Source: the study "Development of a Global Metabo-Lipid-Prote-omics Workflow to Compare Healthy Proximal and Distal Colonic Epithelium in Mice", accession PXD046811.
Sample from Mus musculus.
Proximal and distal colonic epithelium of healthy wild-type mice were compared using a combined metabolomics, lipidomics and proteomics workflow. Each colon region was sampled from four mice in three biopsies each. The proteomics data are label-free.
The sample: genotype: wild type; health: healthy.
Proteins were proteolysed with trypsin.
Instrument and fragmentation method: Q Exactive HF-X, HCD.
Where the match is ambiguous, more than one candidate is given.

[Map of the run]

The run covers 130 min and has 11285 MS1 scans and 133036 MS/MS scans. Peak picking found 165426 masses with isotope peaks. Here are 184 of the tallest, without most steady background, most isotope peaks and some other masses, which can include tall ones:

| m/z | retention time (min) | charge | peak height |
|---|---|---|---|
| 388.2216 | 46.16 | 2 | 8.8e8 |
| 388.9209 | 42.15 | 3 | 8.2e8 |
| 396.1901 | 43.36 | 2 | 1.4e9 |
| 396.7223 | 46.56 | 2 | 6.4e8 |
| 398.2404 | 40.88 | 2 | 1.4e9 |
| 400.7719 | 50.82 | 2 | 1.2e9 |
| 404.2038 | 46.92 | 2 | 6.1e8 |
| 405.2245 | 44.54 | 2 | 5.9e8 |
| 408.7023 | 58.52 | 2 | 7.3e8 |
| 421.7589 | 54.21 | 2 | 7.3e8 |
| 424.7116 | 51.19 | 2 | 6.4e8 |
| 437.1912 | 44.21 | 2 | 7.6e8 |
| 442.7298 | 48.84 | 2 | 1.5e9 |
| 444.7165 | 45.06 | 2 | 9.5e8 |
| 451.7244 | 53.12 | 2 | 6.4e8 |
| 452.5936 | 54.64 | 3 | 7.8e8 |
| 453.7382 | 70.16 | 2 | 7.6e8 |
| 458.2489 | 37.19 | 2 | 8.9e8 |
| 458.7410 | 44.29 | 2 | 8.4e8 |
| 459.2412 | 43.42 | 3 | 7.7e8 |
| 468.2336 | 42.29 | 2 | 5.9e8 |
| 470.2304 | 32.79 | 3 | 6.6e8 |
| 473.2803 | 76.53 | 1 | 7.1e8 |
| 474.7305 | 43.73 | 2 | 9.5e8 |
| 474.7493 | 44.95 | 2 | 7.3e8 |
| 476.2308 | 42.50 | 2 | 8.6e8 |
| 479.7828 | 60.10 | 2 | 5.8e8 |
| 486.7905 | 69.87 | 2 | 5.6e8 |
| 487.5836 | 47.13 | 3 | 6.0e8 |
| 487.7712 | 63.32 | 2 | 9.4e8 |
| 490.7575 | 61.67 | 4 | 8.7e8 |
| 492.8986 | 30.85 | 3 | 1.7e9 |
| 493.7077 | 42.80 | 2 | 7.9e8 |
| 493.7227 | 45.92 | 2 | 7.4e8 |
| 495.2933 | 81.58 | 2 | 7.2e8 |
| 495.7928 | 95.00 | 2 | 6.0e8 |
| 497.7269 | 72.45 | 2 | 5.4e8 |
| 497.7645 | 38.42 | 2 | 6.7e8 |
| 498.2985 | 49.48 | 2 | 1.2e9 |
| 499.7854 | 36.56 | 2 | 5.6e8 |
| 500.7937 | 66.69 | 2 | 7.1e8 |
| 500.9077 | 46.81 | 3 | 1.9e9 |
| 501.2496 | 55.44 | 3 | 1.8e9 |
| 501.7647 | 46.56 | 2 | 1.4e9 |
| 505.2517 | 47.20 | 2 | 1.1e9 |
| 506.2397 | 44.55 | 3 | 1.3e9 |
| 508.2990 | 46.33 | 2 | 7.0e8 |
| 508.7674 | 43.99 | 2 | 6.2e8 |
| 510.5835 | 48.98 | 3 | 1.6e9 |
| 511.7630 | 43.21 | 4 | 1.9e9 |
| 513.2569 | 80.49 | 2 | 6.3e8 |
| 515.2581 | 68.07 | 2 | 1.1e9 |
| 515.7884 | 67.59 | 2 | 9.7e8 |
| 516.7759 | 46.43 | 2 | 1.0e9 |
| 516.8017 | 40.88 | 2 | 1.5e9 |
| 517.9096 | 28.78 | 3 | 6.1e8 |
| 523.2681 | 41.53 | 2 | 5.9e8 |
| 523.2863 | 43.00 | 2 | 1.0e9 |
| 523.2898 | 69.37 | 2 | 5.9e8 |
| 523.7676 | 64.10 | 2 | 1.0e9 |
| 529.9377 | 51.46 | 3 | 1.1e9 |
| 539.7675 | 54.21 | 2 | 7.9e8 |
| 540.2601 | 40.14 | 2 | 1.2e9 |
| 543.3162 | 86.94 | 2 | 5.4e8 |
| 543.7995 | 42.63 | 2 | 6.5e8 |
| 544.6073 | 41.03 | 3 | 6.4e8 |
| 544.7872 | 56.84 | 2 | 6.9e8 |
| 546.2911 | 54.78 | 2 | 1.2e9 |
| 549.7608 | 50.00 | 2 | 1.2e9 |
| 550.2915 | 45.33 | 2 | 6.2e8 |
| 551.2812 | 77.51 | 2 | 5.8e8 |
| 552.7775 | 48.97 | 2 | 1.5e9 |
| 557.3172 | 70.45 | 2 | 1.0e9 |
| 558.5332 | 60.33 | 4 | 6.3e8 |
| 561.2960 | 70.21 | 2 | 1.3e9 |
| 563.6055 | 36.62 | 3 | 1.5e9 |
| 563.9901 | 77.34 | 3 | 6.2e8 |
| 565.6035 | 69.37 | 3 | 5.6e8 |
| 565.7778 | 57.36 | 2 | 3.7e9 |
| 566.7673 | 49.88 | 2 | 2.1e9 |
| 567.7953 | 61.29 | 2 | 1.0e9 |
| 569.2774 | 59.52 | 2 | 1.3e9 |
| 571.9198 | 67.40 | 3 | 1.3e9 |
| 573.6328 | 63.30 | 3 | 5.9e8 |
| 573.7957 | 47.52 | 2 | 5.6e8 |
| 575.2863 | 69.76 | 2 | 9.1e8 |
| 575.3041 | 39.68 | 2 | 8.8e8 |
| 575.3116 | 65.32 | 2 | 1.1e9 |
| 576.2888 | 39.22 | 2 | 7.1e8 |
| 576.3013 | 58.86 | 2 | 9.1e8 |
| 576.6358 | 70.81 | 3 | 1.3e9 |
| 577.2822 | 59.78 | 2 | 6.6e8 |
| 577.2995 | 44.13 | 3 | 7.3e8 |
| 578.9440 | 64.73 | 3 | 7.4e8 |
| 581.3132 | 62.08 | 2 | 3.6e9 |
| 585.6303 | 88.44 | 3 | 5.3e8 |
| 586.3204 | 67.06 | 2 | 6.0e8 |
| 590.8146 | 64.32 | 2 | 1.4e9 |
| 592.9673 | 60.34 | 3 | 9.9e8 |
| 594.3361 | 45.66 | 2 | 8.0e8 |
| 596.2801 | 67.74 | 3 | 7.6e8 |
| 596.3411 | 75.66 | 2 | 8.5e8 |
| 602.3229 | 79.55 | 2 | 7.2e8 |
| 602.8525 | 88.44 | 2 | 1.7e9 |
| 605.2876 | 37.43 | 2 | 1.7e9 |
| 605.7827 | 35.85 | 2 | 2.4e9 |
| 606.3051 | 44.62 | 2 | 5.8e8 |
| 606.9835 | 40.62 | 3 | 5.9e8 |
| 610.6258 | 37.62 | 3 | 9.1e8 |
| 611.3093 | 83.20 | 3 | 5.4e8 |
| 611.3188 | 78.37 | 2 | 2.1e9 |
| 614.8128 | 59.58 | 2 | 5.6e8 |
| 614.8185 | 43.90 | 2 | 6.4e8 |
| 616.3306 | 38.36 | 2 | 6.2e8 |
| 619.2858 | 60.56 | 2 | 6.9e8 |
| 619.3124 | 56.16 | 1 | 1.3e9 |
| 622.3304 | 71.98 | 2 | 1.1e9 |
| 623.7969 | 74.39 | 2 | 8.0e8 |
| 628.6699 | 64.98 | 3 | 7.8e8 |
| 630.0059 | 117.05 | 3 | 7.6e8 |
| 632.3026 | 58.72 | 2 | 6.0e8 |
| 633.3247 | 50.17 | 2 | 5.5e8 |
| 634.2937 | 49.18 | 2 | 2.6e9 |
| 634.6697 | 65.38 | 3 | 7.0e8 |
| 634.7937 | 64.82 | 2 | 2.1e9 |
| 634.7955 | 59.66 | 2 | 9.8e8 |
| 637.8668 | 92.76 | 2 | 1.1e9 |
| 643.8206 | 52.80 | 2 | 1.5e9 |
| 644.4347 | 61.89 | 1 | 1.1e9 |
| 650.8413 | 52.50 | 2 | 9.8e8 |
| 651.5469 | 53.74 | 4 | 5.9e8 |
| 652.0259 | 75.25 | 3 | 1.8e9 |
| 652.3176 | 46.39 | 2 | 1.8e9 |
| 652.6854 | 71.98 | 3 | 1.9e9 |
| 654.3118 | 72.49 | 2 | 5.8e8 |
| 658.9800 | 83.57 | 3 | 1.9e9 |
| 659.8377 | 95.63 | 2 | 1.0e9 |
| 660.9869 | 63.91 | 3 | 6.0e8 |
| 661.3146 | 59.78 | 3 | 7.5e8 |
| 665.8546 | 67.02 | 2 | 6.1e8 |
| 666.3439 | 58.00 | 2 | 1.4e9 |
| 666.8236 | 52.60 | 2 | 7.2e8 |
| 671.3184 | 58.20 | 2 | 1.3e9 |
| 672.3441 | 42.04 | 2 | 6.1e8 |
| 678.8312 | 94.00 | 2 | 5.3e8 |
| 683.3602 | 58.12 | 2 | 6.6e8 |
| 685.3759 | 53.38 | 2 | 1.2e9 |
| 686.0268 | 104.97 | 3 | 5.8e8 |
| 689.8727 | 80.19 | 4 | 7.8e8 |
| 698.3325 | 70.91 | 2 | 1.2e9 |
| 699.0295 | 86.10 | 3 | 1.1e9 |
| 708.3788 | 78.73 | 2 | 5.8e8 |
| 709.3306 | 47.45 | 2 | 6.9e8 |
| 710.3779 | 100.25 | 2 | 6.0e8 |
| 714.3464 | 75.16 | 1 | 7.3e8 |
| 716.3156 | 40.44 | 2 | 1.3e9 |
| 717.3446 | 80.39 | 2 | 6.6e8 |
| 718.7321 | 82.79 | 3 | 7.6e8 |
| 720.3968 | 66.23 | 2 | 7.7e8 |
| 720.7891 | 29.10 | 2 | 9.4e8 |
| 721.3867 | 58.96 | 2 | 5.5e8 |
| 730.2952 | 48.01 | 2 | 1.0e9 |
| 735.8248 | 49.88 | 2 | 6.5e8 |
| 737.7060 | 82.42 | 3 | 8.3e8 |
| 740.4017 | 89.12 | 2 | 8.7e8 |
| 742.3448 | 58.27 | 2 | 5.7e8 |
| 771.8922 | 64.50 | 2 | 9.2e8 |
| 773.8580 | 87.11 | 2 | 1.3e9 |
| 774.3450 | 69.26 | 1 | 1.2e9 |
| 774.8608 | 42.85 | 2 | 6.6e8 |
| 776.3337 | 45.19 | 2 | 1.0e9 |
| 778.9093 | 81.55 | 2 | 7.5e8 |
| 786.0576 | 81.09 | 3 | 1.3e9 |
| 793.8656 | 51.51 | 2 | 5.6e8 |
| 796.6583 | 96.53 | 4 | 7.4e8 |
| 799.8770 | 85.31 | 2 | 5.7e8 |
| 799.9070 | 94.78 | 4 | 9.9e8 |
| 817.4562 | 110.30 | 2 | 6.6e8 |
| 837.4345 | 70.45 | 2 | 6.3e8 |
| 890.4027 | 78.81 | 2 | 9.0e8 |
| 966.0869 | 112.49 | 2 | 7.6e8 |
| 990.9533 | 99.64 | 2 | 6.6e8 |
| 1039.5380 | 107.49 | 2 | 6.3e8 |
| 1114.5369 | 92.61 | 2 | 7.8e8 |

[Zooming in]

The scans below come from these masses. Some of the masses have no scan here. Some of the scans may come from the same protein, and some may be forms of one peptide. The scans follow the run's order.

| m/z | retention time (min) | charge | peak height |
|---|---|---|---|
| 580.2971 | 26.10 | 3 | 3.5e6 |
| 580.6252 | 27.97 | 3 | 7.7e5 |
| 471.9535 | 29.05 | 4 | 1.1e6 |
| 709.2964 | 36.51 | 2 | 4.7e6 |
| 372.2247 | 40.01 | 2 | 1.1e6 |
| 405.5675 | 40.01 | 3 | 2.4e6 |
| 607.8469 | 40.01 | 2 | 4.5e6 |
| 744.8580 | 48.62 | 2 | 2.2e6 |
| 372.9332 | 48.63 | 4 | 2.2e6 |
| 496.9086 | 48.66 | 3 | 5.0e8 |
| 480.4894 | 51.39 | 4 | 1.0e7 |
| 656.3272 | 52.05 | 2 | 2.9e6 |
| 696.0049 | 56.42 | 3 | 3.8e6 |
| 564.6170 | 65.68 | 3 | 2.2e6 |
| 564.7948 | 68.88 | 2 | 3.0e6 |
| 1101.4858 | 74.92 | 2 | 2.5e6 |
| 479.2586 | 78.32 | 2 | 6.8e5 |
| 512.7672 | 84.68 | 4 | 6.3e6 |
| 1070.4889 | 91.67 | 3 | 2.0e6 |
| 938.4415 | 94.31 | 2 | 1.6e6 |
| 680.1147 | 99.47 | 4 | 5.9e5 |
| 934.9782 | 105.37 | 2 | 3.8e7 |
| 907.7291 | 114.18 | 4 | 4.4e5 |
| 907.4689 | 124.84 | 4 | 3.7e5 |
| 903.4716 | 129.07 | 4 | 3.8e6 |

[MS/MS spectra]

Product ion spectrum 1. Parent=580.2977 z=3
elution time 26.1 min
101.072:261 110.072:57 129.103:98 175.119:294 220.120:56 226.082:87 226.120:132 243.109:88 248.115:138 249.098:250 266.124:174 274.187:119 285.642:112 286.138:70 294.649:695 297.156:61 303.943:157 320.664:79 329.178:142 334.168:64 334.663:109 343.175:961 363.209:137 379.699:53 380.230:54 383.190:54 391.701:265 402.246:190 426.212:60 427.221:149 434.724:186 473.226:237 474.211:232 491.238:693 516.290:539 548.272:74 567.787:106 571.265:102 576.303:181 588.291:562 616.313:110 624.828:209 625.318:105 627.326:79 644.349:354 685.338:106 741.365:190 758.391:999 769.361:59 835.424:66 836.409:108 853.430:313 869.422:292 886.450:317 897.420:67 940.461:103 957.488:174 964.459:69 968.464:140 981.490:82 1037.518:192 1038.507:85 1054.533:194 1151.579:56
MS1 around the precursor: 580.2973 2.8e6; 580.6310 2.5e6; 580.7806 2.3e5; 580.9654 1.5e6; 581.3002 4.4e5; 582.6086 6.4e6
Matched peaks: [(175.119, "y1"), (274.187, "y2"), (402.246, "y3"), (516.290, "y4"), (644.349, "y5"), (758.391, "y6"), (379.699, "y6^2"), (886.450, "y7"), (957.488, "y8"), (1054.533, "y9"), (1151.579, "y10"), (576.303, "y10^2"), (624.828, "y11^2"), (266.124, "b2"), (491.238, "b4"), (588.291, "b5"), (294.649, "b5^2"), (685.338, "b6"), (343.175, "b6^2"), (391.701, "b7^2"), (853.430, "b8"), (427.221, "b8^2"), (981.490, "b9"), (548.272, "b10^2"), (627.326, "y5-NH3"), (741.365, "y6-NH3"), (869.422, "y7-NH3"), (940.461, "y8-NH3"), (1037.518, "y9-NH3"), (567.787, "y10-NH3^2"), (616.313, "y11-NH3^2"), (248.115, "b2-H2O"), (249.098, "b2-NH3"), (473.226, "b4-H2O"), (474.211, "b4-NH3"), (571.265, "b5-NH3"), (285.642, "b5-H2O^2"), (286.138, "b5-NH3^2"), (334.168, "b6-H2O^2"), (334.663, "b6-NH3^2"), (383.190, "b7-NH3^2"), (835.424, "b8-H2O"), (836.409, "b8-NH3"), (964.459, "b9-NH3"), (101.072, "a1"), (226.120, "internal-PQ"), (243.109, "internal-QN"), (297.156, "internal-PAQ"), (110.072, "imm H")]
Top hit: QHPQPPPAQNQNQVR, probability 99%
Source protein: Zyxin (Zyx, Q62523)

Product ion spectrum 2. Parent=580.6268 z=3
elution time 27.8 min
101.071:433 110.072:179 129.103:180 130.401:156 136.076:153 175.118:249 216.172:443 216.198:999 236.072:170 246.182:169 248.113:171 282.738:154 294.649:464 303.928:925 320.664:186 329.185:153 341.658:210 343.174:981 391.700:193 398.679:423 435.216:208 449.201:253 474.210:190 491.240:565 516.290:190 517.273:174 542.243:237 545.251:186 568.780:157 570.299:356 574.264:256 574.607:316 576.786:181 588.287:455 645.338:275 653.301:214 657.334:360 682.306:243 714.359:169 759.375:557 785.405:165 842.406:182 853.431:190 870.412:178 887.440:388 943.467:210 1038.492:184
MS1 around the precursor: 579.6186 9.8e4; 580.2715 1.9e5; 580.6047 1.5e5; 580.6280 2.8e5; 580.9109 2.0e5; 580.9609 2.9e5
Compared with scan 1, this peptide measures about 0.99 Da heavier. Shared peaks include scan 1's b4, b5, b5^2, b6^2, b7^2, b8 and y1. Moved by the same mass, divided by the ion's charge: that scan's y4 to 517.273, y5 to 645.338, y6 to 759.375, y7 to 887.440, y10^2 to 576.786.
Matched peaks: [(175.118, "y1"), (517.273, "y4"), (645.338, "y5"), (759.375, "y6"), (887.440, "y7"), (576.786, "y10^2"), (491.240, "b4"), (588.287, "b5"), (294.649, "b5^2"), (343.174, "b6^2"), (391.700, "b7^2"), (853.431, "b8"), (870.412, "y7-NH3"), (1038.492, "y9-NH3"), (248.113, "b2-H2O"), (474.210, "b4-NH3"), (101.071, "a1"), (110.072, "imm H")]
Top hit: QHPQPPPAQNQN(deam)QVR, probability 60%; alternatively QHPQPPPAQNQ(deam)NQVR, probability 20%; alternatively QHPQPPPAQNQNQ(deam)VR, probability 10%; alternatively QHPQPPPAQN(deam)QNQVR, probability 5%
Source protein: Zyxin (Zyx, Q62523)

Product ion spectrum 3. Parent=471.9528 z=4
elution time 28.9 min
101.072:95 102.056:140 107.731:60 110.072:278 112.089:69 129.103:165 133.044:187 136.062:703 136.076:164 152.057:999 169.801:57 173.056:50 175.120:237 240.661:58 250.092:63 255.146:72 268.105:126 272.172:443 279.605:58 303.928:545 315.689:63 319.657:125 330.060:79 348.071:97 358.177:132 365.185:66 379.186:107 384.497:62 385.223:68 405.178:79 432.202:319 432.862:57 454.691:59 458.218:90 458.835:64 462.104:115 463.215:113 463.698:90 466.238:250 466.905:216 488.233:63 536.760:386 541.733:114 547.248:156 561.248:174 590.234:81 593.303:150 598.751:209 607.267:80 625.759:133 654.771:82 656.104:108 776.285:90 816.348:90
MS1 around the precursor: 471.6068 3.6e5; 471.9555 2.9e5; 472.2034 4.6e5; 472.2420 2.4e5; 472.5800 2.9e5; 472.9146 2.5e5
Matched peaks: [(175.120, "y1"), (272.172, "y2"), (432.202, "y3"), (561.248, "y4"), (816.348, "b6"), (541.733, "b8^2"), (598.751, "b9^2"), (255.146, "y2-NH3"), (654.771, "y10-H2O^2"), (319.657, "b5-H2O^2"), (590.234, "b9-NH3^2"), (133.044, "a1"), (101.072, "imm Q"), (102.056, "imm E"), (110.072, "imm H"), (112.089, "imm R-NH3")]
Top hit: C(cam)ERLPC(cam)HENQEC(cam)PR, probability 99%
Source protein: Isoform C of Fibulin-1 (Fbln1, Q08879-2)

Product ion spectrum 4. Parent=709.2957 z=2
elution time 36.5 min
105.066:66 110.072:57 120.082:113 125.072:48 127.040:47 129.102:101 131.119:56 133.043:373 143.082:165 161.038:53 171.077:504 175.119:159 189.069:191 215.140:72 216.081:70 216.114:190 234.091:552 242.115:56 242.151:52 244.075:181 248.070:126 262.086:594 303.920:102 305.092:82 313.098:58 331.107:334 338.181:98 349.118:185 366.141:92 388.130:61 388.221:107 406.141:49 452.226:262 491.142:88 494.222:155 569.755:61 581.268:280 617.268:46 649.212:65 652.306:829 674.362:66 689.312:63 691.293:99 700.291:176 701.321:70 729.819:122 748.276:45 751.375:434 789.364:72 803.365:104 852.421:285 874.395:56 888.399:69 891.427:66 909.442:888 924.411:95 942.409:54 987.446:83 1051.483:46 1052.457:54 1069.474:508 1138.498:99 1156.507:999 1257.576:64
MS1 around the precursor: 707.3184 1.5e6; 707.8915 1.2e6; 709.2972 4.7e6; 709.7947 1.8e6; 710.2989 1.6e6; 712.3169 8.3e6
Matched peaks: [(175.119, "y1"), (338.181, "y2"), (452.226, "y3"), (581.268, "y4"), (652.306, "y5"), (751.375, "y6"), (852.421, "y7"), (909.442, "y8"), (1069.474, "y9"), (1156.507, "y10"), (262.086, "b2"), (349.118, "b3"), (891.427, "y8-H2O"), (1052.457, "y9-NH3"), (1138.498, "y10-H2O"), (569.755, "y10-H2O^2"), (244.075, "b2-H2O"), (331.107, "b3-H2O"), (491.142, "b4-H2O"), (649.212, "b6-H2O"), (748.276, "b7-H2O"), (133.043, "a1"), (234.091, "a2"), (700.291, "precursor-H2O^2"), (248.070, "internal-SC(cam)"), (305.092, "internal-SC(cam)G"), (406.141, "internal-TSC(cam)G")]
Top hit: C(cam)TSC(cam)GTVAENYR, probability 99%
Source protein: NAD-dependent protein deacylase sirtuin-5, mitochondrial (Sirt5, Q8K2C6)

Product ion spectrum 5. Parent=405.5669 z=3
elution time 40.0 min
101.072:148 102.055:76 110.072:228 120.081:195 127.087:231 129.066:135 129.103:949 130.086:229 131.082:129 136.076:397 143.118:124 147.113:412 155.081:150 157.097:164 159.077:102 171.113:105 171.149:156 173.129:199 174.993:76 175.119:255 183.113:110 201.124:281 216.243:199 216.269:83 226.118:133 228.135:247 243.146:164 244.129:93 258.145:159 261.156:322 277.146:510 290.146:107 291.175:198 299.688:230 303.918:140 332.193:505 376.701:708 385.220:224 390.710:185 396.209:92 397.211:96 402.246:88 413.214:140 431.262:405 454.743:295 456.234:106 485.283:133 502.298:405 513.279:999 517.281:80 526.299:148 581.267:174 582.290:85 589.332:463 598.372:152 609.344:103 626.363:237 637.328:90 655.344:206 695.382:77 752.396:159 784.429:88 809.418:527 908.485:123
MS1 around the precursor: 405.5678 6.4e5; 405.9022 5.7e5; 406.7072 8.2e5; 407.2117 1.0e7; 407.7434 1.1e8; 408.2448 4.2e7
Matched peaks: [(147.113, "y1"), (261.156, "y2"), (131.082, "y2^2"), (332.193, "y3"), (431.262, "y4"), (502.298, "y5"), (589.332, "y6"), (385.220, "b3"), (513.279, "b4"), (626.363, "b5"), (784.429, "b7"), (129.103, "y1-H2O"), (130.086, "y1-NH3"), (243.146, "y2-H2O"), (244.129, "y2-NH3"), (127.087, "b2-NH3^2"), (695.382, "b6-H2O"), (485.283, "a4"), (598.372, "a5"), (258.145, "internal-SAV"), (101.072, "imm Q")]
Top hit: IRDQLSAVANK, probability 99%
Source protein: COMM domain-containing protein 9 (Commd9, Q8K2Q0)

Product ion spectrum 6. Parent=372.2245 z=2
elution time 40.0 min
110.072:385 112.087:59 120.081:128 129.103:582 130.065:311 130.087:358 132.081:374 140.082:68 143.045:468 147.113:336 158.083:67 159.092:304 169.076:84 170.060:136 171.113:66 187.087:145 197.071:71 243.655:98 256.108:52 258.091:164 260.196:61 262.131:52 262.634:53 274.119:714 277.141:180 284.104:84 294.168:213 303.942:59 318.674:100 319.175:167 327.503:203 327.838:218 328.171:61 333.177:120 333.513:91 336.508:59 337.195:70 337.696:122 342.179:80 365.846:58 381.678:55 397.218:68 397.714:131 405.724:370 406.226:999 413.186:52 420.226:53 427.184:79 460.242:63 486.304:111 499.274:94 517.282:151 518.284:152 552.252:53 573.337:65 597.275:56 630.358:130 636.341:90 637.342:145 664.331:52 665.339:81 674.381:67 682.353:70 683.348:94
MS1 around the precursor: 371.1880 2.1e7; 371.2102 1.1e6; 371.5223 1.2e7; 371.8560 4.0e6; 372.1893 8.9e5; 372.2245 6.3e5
Matched peaks: [(486.304, "y4"), (243.655, "y4^2"), (573.337, "y5"), (630.358, "y6"), (171.113, "b2"), (112.087, "imm R-NH3")]
Top hit: LGSPITR, probability 65%
Source protein: Chloride channel accessory 3B (Clca3b, E9PUL3), if the peptide is right

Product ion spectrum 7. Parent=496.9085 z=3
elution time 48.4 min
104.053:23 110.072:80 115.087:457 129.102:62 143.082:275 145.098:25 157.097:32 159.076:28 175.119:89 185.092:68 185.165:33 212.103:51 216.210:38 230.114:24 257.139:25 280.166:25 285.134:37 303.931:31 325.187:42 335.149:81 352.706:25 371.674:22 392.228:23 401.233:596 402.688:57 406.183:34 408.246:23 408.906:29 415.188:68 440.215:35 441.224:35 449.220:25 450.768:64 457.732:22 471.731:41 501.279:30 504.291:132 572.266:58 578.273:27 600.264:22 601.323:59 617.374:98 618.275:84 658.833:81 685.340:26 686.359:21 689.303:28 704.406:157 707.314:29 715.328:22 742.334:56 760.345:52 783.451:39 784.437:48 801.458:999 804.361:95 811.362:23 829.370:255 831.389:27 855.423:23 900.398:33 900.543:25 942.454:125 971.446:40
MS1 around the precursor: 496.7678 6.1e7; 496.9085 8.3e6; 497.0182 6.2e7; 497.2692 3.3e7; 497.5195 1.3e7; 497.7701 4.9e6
Matched peaks: [(175.119, "y1"), (335.149, "y2"), (578.273, "y4"), (707.314, "y5"), (804.361, "y6"), (402.688, "y6^2"), (285.134, "b2"), (441.224, "b4"), (572.266, "b5"), (685.340, "b6"), (689.303, "y5-H2O"), (257.139, "a2"), (104.053, "imm M"), (110.072, "imm H")]
Top hit: HFVGMLPEKDC(cam)R, probability 90%
Source protein: Destrin (Dstn, Q9R0P5)
Probable co-eluting peptide: AASGTKEDPNLVPSISNKR (4+), giving b2 143.082, b3 230.114, y4 504.291, y5 617.374, y6 704.406, b8 760.345, y7 801.458, b10 971.446

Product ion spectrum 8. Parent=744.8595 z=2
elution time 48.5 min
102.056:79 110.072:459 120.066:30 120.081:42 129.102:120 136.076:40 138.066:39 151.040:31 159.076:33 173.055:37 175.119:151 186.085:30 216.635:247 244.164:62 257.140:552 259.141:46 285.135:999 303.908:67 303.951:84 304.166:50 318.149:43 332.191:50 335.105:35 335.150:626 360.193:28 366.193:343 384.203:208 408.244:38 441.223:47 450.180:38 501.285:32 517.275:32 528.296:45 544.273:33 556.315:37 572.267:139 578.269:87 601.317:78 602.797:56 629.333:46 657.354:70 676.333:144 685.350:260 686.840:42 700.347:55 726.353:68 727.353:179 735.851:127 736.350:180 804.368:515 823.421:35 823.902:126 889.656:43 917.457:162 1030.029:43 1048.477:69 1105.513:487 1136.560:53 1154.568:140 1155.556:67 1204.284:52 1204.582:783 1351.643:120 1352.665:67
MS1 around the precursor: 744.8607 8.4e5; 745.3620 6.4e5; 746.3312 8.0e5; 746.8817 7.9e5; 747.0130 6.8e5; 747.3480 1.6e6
The same neutral mass as scan 7, at another charge and at about the same time. Shared peaks include scan 7's b2, b4, b5, b6, y1, y2, y4 and y6.
Matched peaks: [(175.119, "y1"), (335.150, "y2"), (450.180, "y3"), (578.269, "y4"), (804.368, "y6"), (917.457, "y7"), (1105.513, "y9"), (1204.582, "y10"), (602.797, "y10^2"), (1351.643, "y11"), (676.333, "y11^2"), (285.135, "b2"), (384.203, "b3"), (441.223, "b4"), (572.267, "b5"), (685.350, "b6"), (1154.568, "b10"), (366.193, "b3-H2O"), (1136.560, "b10-H2O"), (257.140, "a2"), (544.273, "a5"), (657.354, "a6"), (735.851, "precursor-H2O^2"), (736.350, "precursor-NH3^2"), (304.166, "internal-FVG"), (102.056, "imm E"), (110.072, "imm H"), (120.081, "imm F")]
Top hit: HFVGMLPEKDC(cam)R, probability 99%
Source protein: Destrin (Dstn, Q9R0P5)

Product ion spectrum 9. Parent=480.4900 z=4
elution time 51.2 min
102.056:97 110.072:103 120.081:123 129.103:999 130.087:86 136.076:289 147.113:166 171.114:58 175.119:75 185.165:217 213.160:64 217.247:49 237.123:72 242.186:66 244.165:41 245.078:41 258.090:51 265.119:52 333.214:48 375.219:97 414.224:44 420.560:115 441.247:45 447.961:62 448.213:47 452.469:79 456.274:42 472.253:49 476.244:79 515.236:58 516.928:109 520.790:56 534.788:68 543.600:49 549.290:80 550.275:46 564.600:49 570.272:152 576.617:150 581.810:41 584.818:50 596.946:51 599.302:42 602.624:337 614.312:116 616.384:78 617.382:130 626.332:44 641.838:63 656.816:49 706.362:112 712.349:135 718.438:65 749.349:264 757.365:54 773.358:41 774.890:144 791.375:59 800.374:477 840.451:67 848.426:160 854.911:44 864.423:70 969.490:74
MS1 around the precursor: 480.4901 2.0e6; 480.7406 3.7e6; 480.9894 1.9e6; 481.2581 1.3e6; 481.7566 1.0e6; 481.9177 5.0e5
Matched peaks: [(175.119, "y1"), (456.274, "y7^2"), (520.790, "y8^2"), (584.818, "y9^2"), (641.838, "y10^2"), (706.362, "y11^2"), (774.890, "y12^2"), (516.928, "y12^3"), (854.911, "y13^2"), (570.272, "y13^3"), (602.624, "y14^3"), (102.056, "imm E"), (110.072, "imm H")]
Top hit: LPC(cam)HENQEC(cam)PRLPLR, probability 99%
Source protein: Isoform C of Fibulin-1 (Fbln1, Q08879-2)

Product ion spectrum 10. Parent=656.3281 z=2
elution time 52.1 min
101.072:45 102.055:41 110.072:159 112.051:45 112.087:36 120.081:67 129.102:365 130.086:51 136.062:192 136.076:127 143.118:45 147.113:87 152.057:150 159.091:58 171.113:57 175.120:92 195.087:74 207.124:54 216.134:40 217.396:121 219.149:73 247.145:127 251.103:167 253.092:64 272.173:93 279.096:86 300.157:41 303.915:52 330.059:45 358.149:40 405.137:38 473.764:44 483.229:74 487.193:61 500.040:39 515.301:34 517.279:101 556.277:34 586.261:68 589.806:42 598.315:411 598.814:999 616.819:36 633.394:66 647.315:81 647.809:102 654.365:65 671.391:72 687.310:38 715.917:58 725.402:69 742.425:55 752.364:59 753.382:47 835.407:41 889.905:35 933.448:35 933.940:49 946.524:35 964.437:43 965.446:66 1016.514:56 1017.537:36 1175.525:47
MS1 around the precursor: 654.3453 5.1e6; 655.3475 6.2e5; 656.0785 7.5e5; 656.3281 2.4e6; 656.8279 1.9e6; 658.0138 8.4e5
Matched peaks: [(175.120, "y1"), (272.173, "y2"), (515.301, "y4"), (671.391, "y6"), (742.425, "y7"), (946.524, "y9"), (473.764, "y9^2"), (517.279, "y10^2"), (598.814, "y11^2"), (279.096, "b2"), (654.365, "y6-NH3"), (725.402, "y7-NH3"), (1016.514, "y10-NH3"), (589.806, "y11-H2O^2"), (405.137, "b4-H2O"), (251.103, "a2"), (647.315, "precursor-H2O^2"), (647.809, "precursor-NH3^2"), (112.087, "imm R-NH3"), (120.081, "imm F"), (136.076, "imm Y")]
Top hit: DYSGFAGVSRPR, probability 99%
Source protein: Bcl-2-associated transcription factor 1 (Bclaf1, Q8K019)

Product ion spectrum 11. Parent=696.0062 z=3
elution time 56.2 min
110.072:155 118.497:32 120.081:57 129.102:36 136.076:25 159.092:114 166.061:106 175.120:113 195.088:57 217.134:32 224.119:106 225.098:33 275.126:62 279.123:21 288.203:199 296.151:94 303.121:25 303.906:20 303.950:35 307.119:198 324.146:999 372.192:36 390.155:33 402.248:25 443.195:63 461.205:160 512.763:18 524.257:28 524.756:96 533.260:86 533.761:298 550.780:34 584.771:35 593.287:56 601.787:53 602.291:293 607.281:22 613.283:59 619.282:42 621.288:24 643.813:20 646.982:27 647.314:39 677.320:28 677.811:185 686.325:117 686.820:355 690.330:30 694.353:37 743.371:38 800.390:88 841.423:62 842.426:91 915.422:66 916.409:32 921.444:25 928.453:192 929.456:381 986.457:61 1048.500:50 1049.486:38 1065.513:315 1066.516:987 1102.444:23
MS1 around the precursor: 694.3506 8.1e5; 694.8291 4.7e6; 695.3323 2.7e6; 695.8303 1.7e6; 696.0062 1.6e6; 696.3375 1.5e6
Matched peaks: [(175.120, "y1"), (402.248, "y3"), (743.371, "y6"), (372.192, "y6^2"), (800.390, "y7"), (915.422, "y8"), (986.457, "y9"), (921.444, "y16^2"), (646.982, "y17^3"), (550.780, "b9^2"), (643.813, "b11^2"), (217.134, "a2"), (690.330, "precursor-NH3^3"), (110.072, "imm H"), (120.081, "imm F"), (136.076, "imm Y"), (647.314, "y17^3 M+1")]
Top hit: FPGIKHEYQAN(deam)GPEDLNR, probability 90%
Source protein: Destrin (Dstn, Q9R0P5)

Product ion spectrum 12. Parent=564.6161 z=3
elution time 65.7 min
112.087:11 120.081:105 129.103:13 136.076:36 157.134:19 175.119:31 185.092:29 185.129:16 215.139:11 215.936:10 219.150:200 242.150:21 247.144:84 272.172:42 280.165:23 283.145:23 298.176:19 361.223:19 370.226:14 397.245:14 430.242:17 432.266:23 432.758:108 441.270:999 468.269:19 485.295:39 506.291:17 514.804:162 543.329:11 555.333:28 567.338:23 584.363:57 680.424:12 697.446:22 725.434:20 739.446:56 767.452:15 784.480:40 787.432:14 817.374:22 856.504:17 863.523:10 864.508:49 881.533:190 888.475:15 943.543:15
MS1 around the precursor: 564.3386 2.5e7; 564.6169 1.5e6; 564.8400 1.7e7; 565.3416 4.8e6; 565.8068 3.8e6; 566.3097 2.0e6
Matched peaks: [(175.119, "y1"), (272.172, "y2"), (430.242, "y4"), (543.329, "y5"), (112.087, "imm R-NH3"), (120.081, "imm F"), (136.076, "imm Y")]
Top hit: AC(cam)FVHTGVYNLGTPR, probability 90%
Source protein: Trafficking protein particle complex 8 (Trappc8, A0A286YCX6)

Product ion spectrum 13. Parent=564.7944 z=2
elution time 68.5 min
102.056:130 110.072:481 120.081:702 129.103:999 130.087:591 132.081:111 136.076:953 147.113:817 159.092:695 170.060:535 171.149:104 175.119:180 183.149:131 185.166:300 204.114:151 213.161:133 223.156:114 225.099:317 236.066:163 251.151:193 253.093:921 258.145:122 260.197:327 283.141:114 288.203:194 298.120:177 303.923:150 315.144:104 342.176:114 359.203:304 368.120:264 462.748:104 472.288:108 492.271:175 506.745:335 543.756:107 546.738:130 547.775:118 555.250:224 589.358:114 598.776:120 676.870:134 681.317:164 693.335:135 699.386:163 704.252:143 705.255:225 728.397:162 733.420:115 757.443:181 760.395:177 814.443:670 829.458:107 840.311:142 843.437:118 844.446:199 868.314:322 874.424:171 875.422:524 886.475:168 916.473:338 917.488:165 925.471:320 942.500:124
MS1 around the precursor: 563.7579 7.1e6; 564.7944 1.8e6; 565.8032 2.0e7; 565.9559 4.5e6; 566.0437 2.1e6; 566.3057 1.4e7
Matched peaks: [(175.119, "y1"), (359.203, "y3"), (472.288, "y4"), (814.443, "y7"), (942.500, "y8"), (315.144, "b2"), (342.176, "y3-NH3"), (925.471, "y8-NH3"), (462.748, "y8-H2O^2"), (298.120, "b2-NH3"), (159.092, "imm W")]
Top hit: WQN(deam)NLLPSR, probability 60%; alternatively WQNN(deam)LLPSR, probability 35%
Source protein: Small ribosomal subunit protein uS8 (Rps15a, P62245)

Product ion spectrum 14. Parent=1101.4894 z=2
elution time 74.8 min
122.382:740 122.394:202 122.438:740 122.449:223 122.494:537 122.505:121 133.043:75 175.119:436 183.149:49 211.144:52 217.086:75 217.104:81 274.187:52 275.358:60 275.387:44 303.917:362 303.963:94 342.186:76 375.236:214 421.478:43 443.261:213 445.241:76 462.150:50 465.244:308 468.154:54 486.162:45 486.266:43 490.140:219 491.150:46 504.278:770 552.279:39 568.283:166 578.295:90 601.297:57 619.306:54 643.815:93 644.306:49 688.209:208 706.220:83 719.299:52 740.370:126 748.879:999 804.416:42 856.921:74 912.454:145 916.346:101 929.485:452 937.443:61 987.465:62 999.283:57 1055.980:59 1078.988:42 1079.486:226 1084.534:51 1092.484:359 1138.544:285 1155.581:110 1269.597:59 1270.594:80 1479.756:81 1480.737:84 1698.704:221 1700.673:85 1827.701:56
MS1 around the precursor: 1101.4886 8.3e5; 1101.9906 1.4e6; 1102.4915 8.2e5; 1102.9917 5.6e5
Matched peaks: [(175.119, "y1"), (274.187, "y2"), (375.236, "y3"), (504.278, "y4"), (619.306, "y5"), (929.485, "y8"), (1155.581, "y10"), (578.295, "y10^2"), (643.815, "y11^2"), (748.879, "y13^2"), (856.921, "y15^2"), (490.140, "b4"), (706.220, "b6"), (916.346, "b8"), (1698.704, "b15"), (486.266, "y4-H2O"), (601.297, "y5-H2O"), (912.454, "y8-NH3"), (1138.544, "y10-NH3"), (1269.597, "y11-NH3"), (740.370, "y13-NH3^2"), (688.209, "b6-H2O"), (462.150, "a4"), (1092.484, "precursor-H2O^2"), (183.149, "internal-PI-CO"), (211.144, "internal-PI"), (342.186, "internal-PIM"), (568.283, "internal-PIMPE"), (133.043, "imm C(cam)"), (1270.594, "y11-NH3 M+1")]
Top hit: C(pyrocam)SVC(cam)SEPIMPEPGRDETVR, probability 70%
Source protein: Zyxin (Zyx, Q62523), if the peptide is right

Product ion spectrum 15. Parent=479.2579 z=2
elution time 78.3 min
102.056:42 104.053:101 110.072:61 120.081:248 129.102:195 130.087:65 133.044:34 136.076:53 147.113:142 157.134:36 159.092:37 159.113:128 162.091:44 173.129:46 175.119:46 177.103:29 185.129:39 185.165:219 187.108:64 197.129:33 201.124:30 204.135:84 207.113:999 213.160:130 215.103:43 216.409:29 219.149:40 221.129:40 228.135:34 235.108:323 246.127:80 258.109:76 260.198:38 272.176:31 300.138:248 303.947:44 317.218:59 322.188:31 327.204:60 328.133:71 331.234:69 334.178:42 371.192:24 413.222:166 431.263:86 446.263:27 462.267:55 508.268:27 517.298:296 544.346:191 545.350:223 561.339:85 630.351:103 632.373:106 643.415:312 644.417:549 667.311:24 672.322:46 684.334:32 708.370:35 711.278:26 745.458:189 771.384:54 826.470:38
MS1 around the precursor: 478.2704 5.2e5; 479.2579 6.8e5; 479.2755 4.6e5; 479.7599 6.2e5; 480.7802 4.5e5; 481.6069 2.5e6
Matched peaks: [(147.113, "y1"), (260.198, "y2"), (331.234, "y3"), (446.263, "y4"), (517.298, "y5"), (826.470, "y8"), (328.133, "b3"), (129.102, "y1-H2O"), (130.087, "y1-NH3"), (300.138, "a3"), (104.053, "imm M")]
Top hit: MN(-nh3)VLADALK, probability 70%
Source protein: Small ribosomal subunit protein uS8 (Rps15a, P62245), if the peptide is right

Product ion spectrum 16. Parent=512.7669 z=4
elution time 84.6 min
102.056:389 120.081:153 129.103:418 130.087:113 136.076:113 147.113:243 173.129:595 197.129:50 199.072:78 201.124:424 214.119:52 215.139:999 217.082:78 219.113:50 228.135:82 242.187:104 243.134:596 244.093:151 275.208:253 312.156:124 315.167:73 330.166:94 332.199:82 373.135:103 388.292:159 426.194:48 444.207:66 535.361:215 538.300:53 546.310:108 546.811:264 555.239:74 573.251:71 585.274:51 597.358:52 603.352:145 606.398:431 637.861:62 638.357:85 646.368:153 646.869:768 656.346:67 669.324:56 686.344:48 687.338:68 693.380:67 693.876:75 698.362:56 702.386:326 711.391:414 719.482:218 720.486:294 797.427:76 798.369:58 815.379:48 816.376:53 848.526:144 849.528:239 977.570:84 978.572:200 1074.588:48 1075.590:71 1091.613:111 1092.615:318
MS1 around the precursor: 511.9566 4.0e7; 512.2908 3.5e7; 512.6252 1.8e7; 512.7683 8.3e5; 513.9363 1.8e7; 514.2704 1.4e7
Matched peaks: -
Top hit: unassigned
Some peaks fit a peptide that may have been co-isolated: IESLNEEIAFLKK (3+), giving y1 147.113, b2 243.134, y2 275.208, b3 330.166, y3 388.292, y4 535.361, y5 606.398, y6 719.482, b7 815.379, y7 848.526, y8 977.570, y9 1091.613

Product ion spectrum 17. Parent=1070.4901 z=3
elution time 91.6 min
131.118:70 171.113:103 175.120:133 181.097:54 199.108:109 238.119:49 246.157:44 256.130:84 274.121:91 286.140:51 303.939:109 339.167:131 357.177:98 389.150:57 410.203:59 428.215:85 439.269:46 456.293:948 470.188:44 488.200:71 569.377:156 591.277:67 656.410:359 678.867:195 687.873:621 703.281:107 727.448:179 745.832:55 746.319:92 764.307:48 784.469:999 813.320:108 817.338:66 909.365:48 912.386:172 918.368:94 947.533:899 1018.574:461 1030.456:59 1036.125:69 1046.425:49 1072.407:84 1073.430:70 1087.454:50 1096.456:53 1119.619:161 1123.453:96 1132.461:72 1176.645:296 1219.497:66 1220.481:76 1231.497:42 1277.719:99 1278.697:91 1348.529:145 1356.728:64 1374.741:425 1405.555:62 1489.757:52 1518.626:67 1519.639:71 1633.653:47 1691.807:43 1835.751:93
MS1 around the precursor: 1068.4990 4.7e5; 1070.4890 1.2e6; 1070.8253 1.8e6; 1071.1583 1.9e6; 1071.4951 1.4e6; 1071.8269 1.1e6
Matched peaks: [(175.120, "y1"), (246.157, "y2"), (456.293, "y4"), (569.377, "y5"), (656.410, "y6"), (727.448, "y7"), (784.469, "y8"), (947.533, "y9"), (1018.574, "y10"), (1119.619, "y11"), (1176.645, "y12"), (1374.741, "y14"), (687.873, "y14^2"), (1489.757, "y15"), (1691.807, "y17"), (274.121, "b2"), (389.150, "b3"), (813.320, "b7"), (912.386, "b8"), (1072.407, "b9"), (1219.497, "b10"), (1348.529, "b11"), (1405.555, "b12"), (703.281, "b12^2"), (1518.626, "b13"), (1633.653, "b14"), (817.338, "b14^2"), (1835.751, "b16"), (918.368, "b16^2"), (1096.456, "b20^2"), (439.269, "y4-NH3"), (1356.728, "y14-H2O"), (678.867, "y14-H2O^2"), (909.365, "b16-H2O^2"), (1087.454, "b20-H2O^2"), (171.113, "internal-GL"), (181.097, "internal-PT-H2O"), (199.108, "internal-PT"), (238.119, "internal-PTG-H2O"), (256.130, "internal-PTG"), (286.140, "internal-GLD"), (357.177, "internal-PTGT"), (428.215, "internal-PTGTA"), (591.277, "internal-PTGTAY"), (1519.639, "b13 M+1")]
Top hit: LC(cam)DSEAHVC(cam)FEGLDSDPTGTAYGASIPLAR, probability 99%
Source protein: Sulfite oxidase, mitochondrial (Suox, Q8R086)

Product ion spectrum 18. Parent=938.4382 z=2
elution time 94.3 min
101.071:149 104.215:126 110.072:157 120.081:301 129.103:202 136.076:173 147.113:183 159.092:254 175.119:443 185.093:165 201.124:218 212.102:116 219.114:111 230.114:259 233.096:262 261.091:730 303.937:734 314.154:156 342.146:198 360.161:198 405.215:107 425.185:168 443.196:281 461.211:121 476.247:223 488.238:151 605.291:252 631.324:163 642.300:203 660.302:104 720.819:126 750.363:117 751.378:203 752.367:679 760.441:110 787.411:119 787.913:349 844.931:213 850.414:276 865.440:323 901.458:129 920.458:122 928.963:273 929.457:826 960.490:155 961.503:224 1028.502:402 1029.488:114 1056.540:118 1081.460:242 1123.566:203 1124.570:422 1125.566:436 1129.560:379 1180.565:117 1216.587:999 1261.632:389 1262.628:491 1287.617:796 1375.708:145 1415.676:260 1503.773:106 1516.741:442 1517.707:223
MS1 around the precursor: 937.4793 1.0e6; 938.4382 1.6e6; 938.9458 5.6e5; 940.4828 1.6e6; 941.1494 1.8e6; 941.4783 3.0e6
Matched peaks: [(175.119, "y1"), (405.215, "y3"), (476.247, "y4"), (605.291, "y5"), (752.367, "y6"), (865.440, "y7"), (1028.502, "y8"), (1129.560, "y9"), (1216.587, "y10"), (1287.617, "y11"), (1415.676, "y12"), (1516.741, "y13"), (261.091, "b2"), (360.161, "b3"), (461.211, "b4"), (660.302, "b6"), (750.363, "y13-NH3^2"), (342.146, "b3-H2O"), (443.196, "b4-H2O"), (642.300, "b6-H2O"), (233.096, "a2"), (201.124, "internal-VT"), (212.102, "internal-TQ-H2O"), (230.114, "internal-TQ"), (101.071, "imm Q"), (120.081, "imm F"), (136.076, "imm Y")]
Top hit: EMVTQASTYLFEATER, probability 90%
Source protein: Chloride channel accessory 3B (Clca3b, E9PUL3)

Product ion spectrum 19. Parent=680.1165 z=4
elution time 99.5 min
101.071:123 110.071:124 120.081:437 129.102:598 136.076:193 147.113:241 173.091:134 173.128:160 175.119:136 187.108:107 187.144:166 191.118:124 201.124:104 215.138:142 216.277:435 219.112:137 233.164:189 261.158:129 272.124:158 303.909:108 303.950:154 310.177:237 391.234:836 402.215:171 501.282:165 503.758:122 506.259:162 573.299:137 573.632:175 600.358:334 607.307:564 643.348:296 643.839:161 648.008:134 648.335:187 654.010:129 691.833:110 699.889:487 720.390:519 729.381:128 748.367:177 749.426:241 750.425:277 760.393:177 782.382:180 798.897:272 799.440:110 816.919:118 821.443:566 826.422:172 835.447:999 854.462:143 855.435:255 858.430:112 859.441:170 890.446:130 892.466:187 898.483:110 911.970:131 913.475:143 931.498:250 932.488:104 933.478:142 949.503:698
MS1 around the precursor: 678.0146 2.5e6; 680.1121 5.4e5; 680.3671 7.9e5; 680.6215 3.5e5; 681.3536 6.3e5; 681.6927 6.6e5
Matched peaks: [(147.113, "y1"), (391.234, "y3"), (506.259, "y4"), (607.307, "y5"), (720.390, "y6"), (821.443, "y7"), (892.466, "y8"), (949.503, "y9"), (402.215, "b3"), (501.282, "b4"), (600.358, "b5"), (858.430, "b7"), (643.348, "b11^2"), (699.889, "b12^2"), (749.426, "b13^2"), (835.447, "b15^2"), (913.475, "b17^2"), (129.102, "y1-H2O"), (931.498, "y9-H2O"), (932.488, "y9-NH3"), (573.299, "y11-H2O^2"), (173.091, "internal-AT"), (187.144, "internal-TI-CO"), (215.138, "internal-TI"), (272.124, "internal-VGD"), (120.081, "imm F")]
Top hit: KC(cam)IVVEEGKEILVGDVGATITDPFK, probability 99%
Source protein: Destrin (Dstn, Q9R0P5)

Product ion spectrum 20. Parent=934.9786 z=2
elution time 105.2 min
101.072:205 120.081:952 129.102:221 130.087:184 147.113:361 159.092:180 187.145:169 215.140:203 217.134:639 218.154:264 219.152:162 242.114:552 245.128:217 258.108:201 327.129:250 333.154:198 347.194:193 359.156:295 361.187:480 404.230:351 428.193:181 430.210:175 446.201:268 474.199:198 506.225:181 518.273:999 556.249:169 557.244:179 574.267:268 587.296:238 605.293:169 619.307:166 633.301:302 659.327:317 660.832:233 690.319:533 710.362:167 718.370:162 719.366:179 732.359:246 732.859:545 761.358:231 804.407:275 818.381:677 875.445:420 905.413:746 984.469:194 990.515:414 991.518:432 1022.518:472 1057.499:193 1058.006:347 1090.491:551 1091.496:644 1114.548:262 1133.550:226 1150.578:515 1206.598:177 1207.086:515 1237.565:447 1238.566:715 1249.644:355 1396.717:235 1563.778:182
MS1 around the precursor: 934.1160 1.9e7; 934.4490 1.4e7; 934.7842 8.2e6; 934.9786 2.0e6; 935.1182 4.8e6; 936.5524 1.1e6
Matched peaks: -
Top hit: no reliable match
Some peaks fit a peptide that may have been co-isolated: ITGEAFVQFASQELAEK (2+), giving y1 147.113, b2 215.140, y3 347.194, b6 619.307, y7 804.407, y8 875.445, y9 1022.518, y10 1150.578, y11 1249.644, y12 1396.717

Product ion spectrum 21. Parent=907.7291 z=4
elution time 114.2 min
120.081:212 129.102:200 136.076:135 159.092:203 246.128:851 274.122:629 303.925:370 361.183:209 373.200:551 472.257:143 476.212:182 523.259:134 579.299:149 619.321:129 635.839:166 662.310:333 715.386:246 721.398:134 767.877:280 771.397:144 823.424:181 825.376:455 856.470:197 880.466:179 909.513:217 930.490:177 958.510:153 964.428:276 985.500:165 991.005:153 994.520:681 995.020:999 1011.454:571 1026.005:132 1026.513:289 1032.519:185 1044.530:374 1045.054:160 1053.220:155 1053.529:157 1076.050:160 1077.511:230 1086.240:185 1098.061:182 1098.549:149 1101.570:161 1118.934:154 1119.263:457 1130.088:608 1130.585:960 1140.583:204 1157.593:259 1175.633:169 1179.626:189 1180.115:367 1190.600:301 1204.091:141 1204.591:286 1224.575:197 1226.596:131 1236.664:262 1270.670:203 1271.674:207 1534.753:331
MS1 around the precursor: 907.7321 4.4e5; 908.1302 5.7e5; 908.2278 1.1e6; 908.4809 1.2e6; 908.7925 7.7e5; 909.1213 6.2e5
Matched peaks: [(715.386, "y12^2"), (823.424, "y14^2"), (930.490, "y16^2"), (994.520, "y18^2"), (1101.570, "y20^2"), (1130.088, "y21^2"), (1179.626, "y22^2"), (1118.934, "y31^3"), (274.122, "b2"), (472.257, "b4"), (1157.593, "b10"), (579.299, "b10^2"), (1270.670, "b11"), (635.839, "b11^2"), (771.397, "b14^2"), (129.102, "y1-H2O"), (246.128, "a2"), (120.081, "imm F"), (995.020, "y18^2 M+1"), (1119.263, "y31^3 M+1"), (1130.585, "y21^2 M+1"), (1271.674, "b11 M+1")]
Top hit: C(cam)IVVEEGKEILVGDVGATITDPFKHFVGMLPEK, probability 90%
Source protein: Destrin (Dstn, Q9R0P5)

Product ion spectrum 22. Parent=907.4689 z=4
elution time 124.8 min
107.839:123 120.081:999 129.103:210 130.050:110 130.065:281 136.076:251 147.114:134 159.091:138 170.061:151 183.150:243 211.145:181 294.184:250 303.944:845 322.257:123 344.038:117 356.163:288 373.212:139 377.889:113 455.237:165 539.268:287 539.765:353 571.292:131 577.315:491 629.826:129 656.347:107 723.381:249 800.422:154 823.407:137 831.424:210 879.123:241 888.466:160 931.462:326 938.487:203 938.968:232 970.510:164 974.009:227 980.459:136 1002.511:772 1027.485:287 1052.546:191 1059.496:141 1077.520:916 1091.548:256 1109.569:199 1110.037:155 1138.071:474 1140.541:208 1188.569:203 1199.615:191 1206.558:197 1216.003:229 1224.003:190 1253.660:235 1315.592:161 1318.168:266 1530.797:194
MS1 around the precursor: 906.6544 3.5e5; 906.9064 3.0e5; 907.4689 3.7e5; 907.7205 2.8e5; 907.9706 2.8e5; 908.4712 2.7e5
Matched peaks: [(147.114, "y1"), (373.212, "y3"), (723.381, "y12^2"), (831.424, "y14^2"), (938.487, "y16^2"), (974.009, "y17^2"), (1002.511, "y18^2"), (1109.569, "y20^2"), (1138.071, "y21^2"), (356.163, "b3"), (455.237, "b4"), (1027.485, "b9"), (1140.541, "b10"), (1253.660, "b11"), (1091.548, "b21^2"), (129.103, "y1-H2O"), (656.347, "y6-H2O"), (120.081, "imm F")]
Top hit: C(pyrocam)IVVEEGKEILVGDVGATITDP(ox)FKHFVGMLPEK, probability 25%; alternatively C(pyrocam)IVVEEGKEILVGDVGATITDPFKHFVGM(ox)LPEK, probability 15%
Source protein: Destrin (Dstn, Q9R0P5), if the peptide is right

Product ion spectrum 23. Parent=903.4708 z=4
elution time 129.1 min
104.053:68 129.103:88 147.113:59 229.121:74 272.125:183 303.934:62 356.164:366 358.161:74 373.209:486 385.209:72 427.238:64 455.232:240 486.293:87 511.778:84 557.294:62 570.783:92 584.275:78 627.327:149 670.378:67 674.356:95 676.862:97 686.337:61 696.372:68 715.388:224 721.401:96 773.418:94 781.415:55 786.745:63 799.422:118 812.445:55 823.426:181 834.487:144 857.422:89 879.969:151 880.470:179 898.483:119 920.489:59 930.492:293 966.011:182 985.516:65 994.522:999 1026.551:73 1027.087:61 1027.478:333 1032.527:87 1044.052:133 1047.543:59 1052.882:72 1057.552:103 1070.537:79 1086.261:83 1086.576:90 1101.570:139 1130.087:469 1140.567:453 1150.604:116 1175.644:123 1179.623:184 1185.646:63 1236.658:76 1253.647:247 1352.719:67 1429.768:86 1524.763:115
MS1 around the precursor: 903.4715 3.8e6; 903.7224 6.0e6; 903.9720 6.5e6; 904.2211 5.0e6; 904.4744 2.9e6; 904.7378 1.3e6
Compared with scan 21, the neutral mass is about 17.03 Da lighter. Recurring here: that scan's y12^2, y14^2, y16^2, y18^2, y20^2, y21^2 and y22^2. Shifted by that mass, divided by the ion's charge: scan 21's b4 to 455.232, b10 to 1140.567, b10^2 to 570.783, b11 to 1253.647, b11^2 to 627.327.
Matched peaks: [(147.113, "y1"), (373.209, "y3"), (486.293, "y4"), (674.356, "y6"), (773.418, "y7"), (920.489, "y8"), (1057.552, "y9"), (1185.646, "y10"), (1429.768, "y12"), (715.388, "y12^2"), (823.426, "y14^2"), (879.969, "y15^2"), (930.492, "y16^2"), (966.011, "y17^2"), (994.522, "y18^2"), (1044.052, "y19^2"), (696.372, "y19^3"), (1101.570, "y20^2"), (1130.087, "y21^2"), (1179.623, "y22^2"), (786.745, "y22^3"), (1052.882, "y29^3"), (356.164, "b3"), (455.232, "b4"), (584.275, "b5"), (1027.478, "b9"), (1140.567, "b10"), (570.783, "b10^2"), (1253.647, "b11"), (627.327, "b11^2"), (1352.719, "b12"), (676.862, "b12^2"), (1524.763, "b14"), (129.103, "y1-H2O"), (985.516, "y18-H2O^2"), (427.238, "a4"), (229.121, "internal-VE"), (272.125, "internal-VGD"), (358.161, "internal-VEE"), (385.209, "internal-LVGD"), (104.053, "imm M"), (880.470, "y15^2 M+1")]
Top hit: C(pyrocam)IVVEEGKEILVGDVGATITDPFKHFVGMLPEK, probability 70%
Source protein: Destrin (Dstn, Q9R0P5), if the peptide is right

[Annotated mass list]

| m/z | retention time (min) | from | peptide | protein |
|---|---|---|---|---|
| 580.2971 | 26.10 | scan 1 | QHPQPPPAQNQNQVR | Zyx |
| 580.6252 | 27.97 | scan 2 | QHPQPPPAQNQN(deam)QVR (site uncertain) | Zyx |
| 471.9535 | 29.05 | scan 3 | C(cam)ERLPC(cam)HENQEC(cam)PR | Fbln1 |
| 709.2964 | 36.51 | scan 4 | C(cam)TSC(cam)GTVAENYR | Sirt5 |
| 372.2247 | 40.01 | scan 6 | LGSPITR (uncertain) | Clca3b, if the peptide is right |
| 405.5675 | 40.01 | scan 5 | IRDQLSAVANK | Commd9 |
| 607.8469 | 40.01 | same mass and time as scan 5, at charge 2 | IRDQLSAVANK | Commd9 |
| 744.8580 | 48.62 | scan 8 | HFVGMLPEKDC(cam)R | Dstn |
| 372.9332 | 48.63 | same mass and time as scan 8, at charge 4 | HFVGMLPEKDC(cam)R | Dstn |
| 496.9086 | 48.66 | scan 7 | HFVGMLPEKDC(cam)R | Dstn |
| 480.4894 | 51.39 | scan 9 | LPC(cam)HENQEC(cam)PRLPLR | Fbln1 |
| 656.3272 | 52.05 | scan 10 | DYSGFAGVSRPR | Bclaf1 |
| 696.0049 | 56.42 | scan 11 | FPGIKHEYQAN(deam)GPEDLNR | Dstn |
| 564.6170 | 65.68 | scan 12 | AC(cam)FVHTGVYNLGTPR | Trappc8 |
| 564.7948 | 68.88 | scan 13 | WQN(deam)NLLPSR (site uncertain) | Rps15a |
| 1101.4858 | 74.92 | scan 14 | C(pyrocam)SVC(cam)SEPIMPEPGRDETVR (uncertain) | Zyx, if the peptide is right |
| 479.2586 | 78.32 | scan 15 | MN(-nh3)VLADALK (uncertain) | Rps15a, if the peptide is right |
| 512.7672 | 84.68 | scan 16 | unknown | - |
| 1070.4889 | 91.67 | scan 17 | LC(cam)DSEAHVC(cam)FEGLDSDPTGTAYGASIPLAR | Suox |
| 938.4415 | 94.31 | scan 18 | EMVTQASTYLFEATER | Clca3b |
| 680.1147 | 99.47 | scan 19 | KC(cam)IVVEEGKEILVGDVGATITDPFK | Dstn |
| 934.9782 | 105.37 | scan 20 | unknown | - |
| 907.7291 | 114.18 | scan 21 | C(cam)IVVEEGKEILVGDVGATITDPFKHFVGMLPEK | Dstn |
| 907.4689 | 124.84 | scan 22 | C(pyrocam)IVVEEGKEILVGDVGATITDP(ox)FKHFVGMLPEK (only a guess) | Dstn, if the peptide is right |
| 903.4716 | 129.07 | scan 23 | C(pyrocam)IVVEEGKEILVGDVGATITDPFKHFVGMLPEK (uncertain) | Dstn, if the peptide is right |

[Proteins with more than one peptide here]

- Scans 3 and 9: 2 peptides of Isoform C of Fibulin-1 (Fbln1, Q08879-2). These scans cover residues 570-587 of its 685 residues.
- Scans 7, 8, 11, 19 and 21: 4 peptides of Destrin (Dstn, Q9R0P5). These scans cover residues 45-81 and 128-145 of its 165 residues. Scans 22 and 23 may belong here too.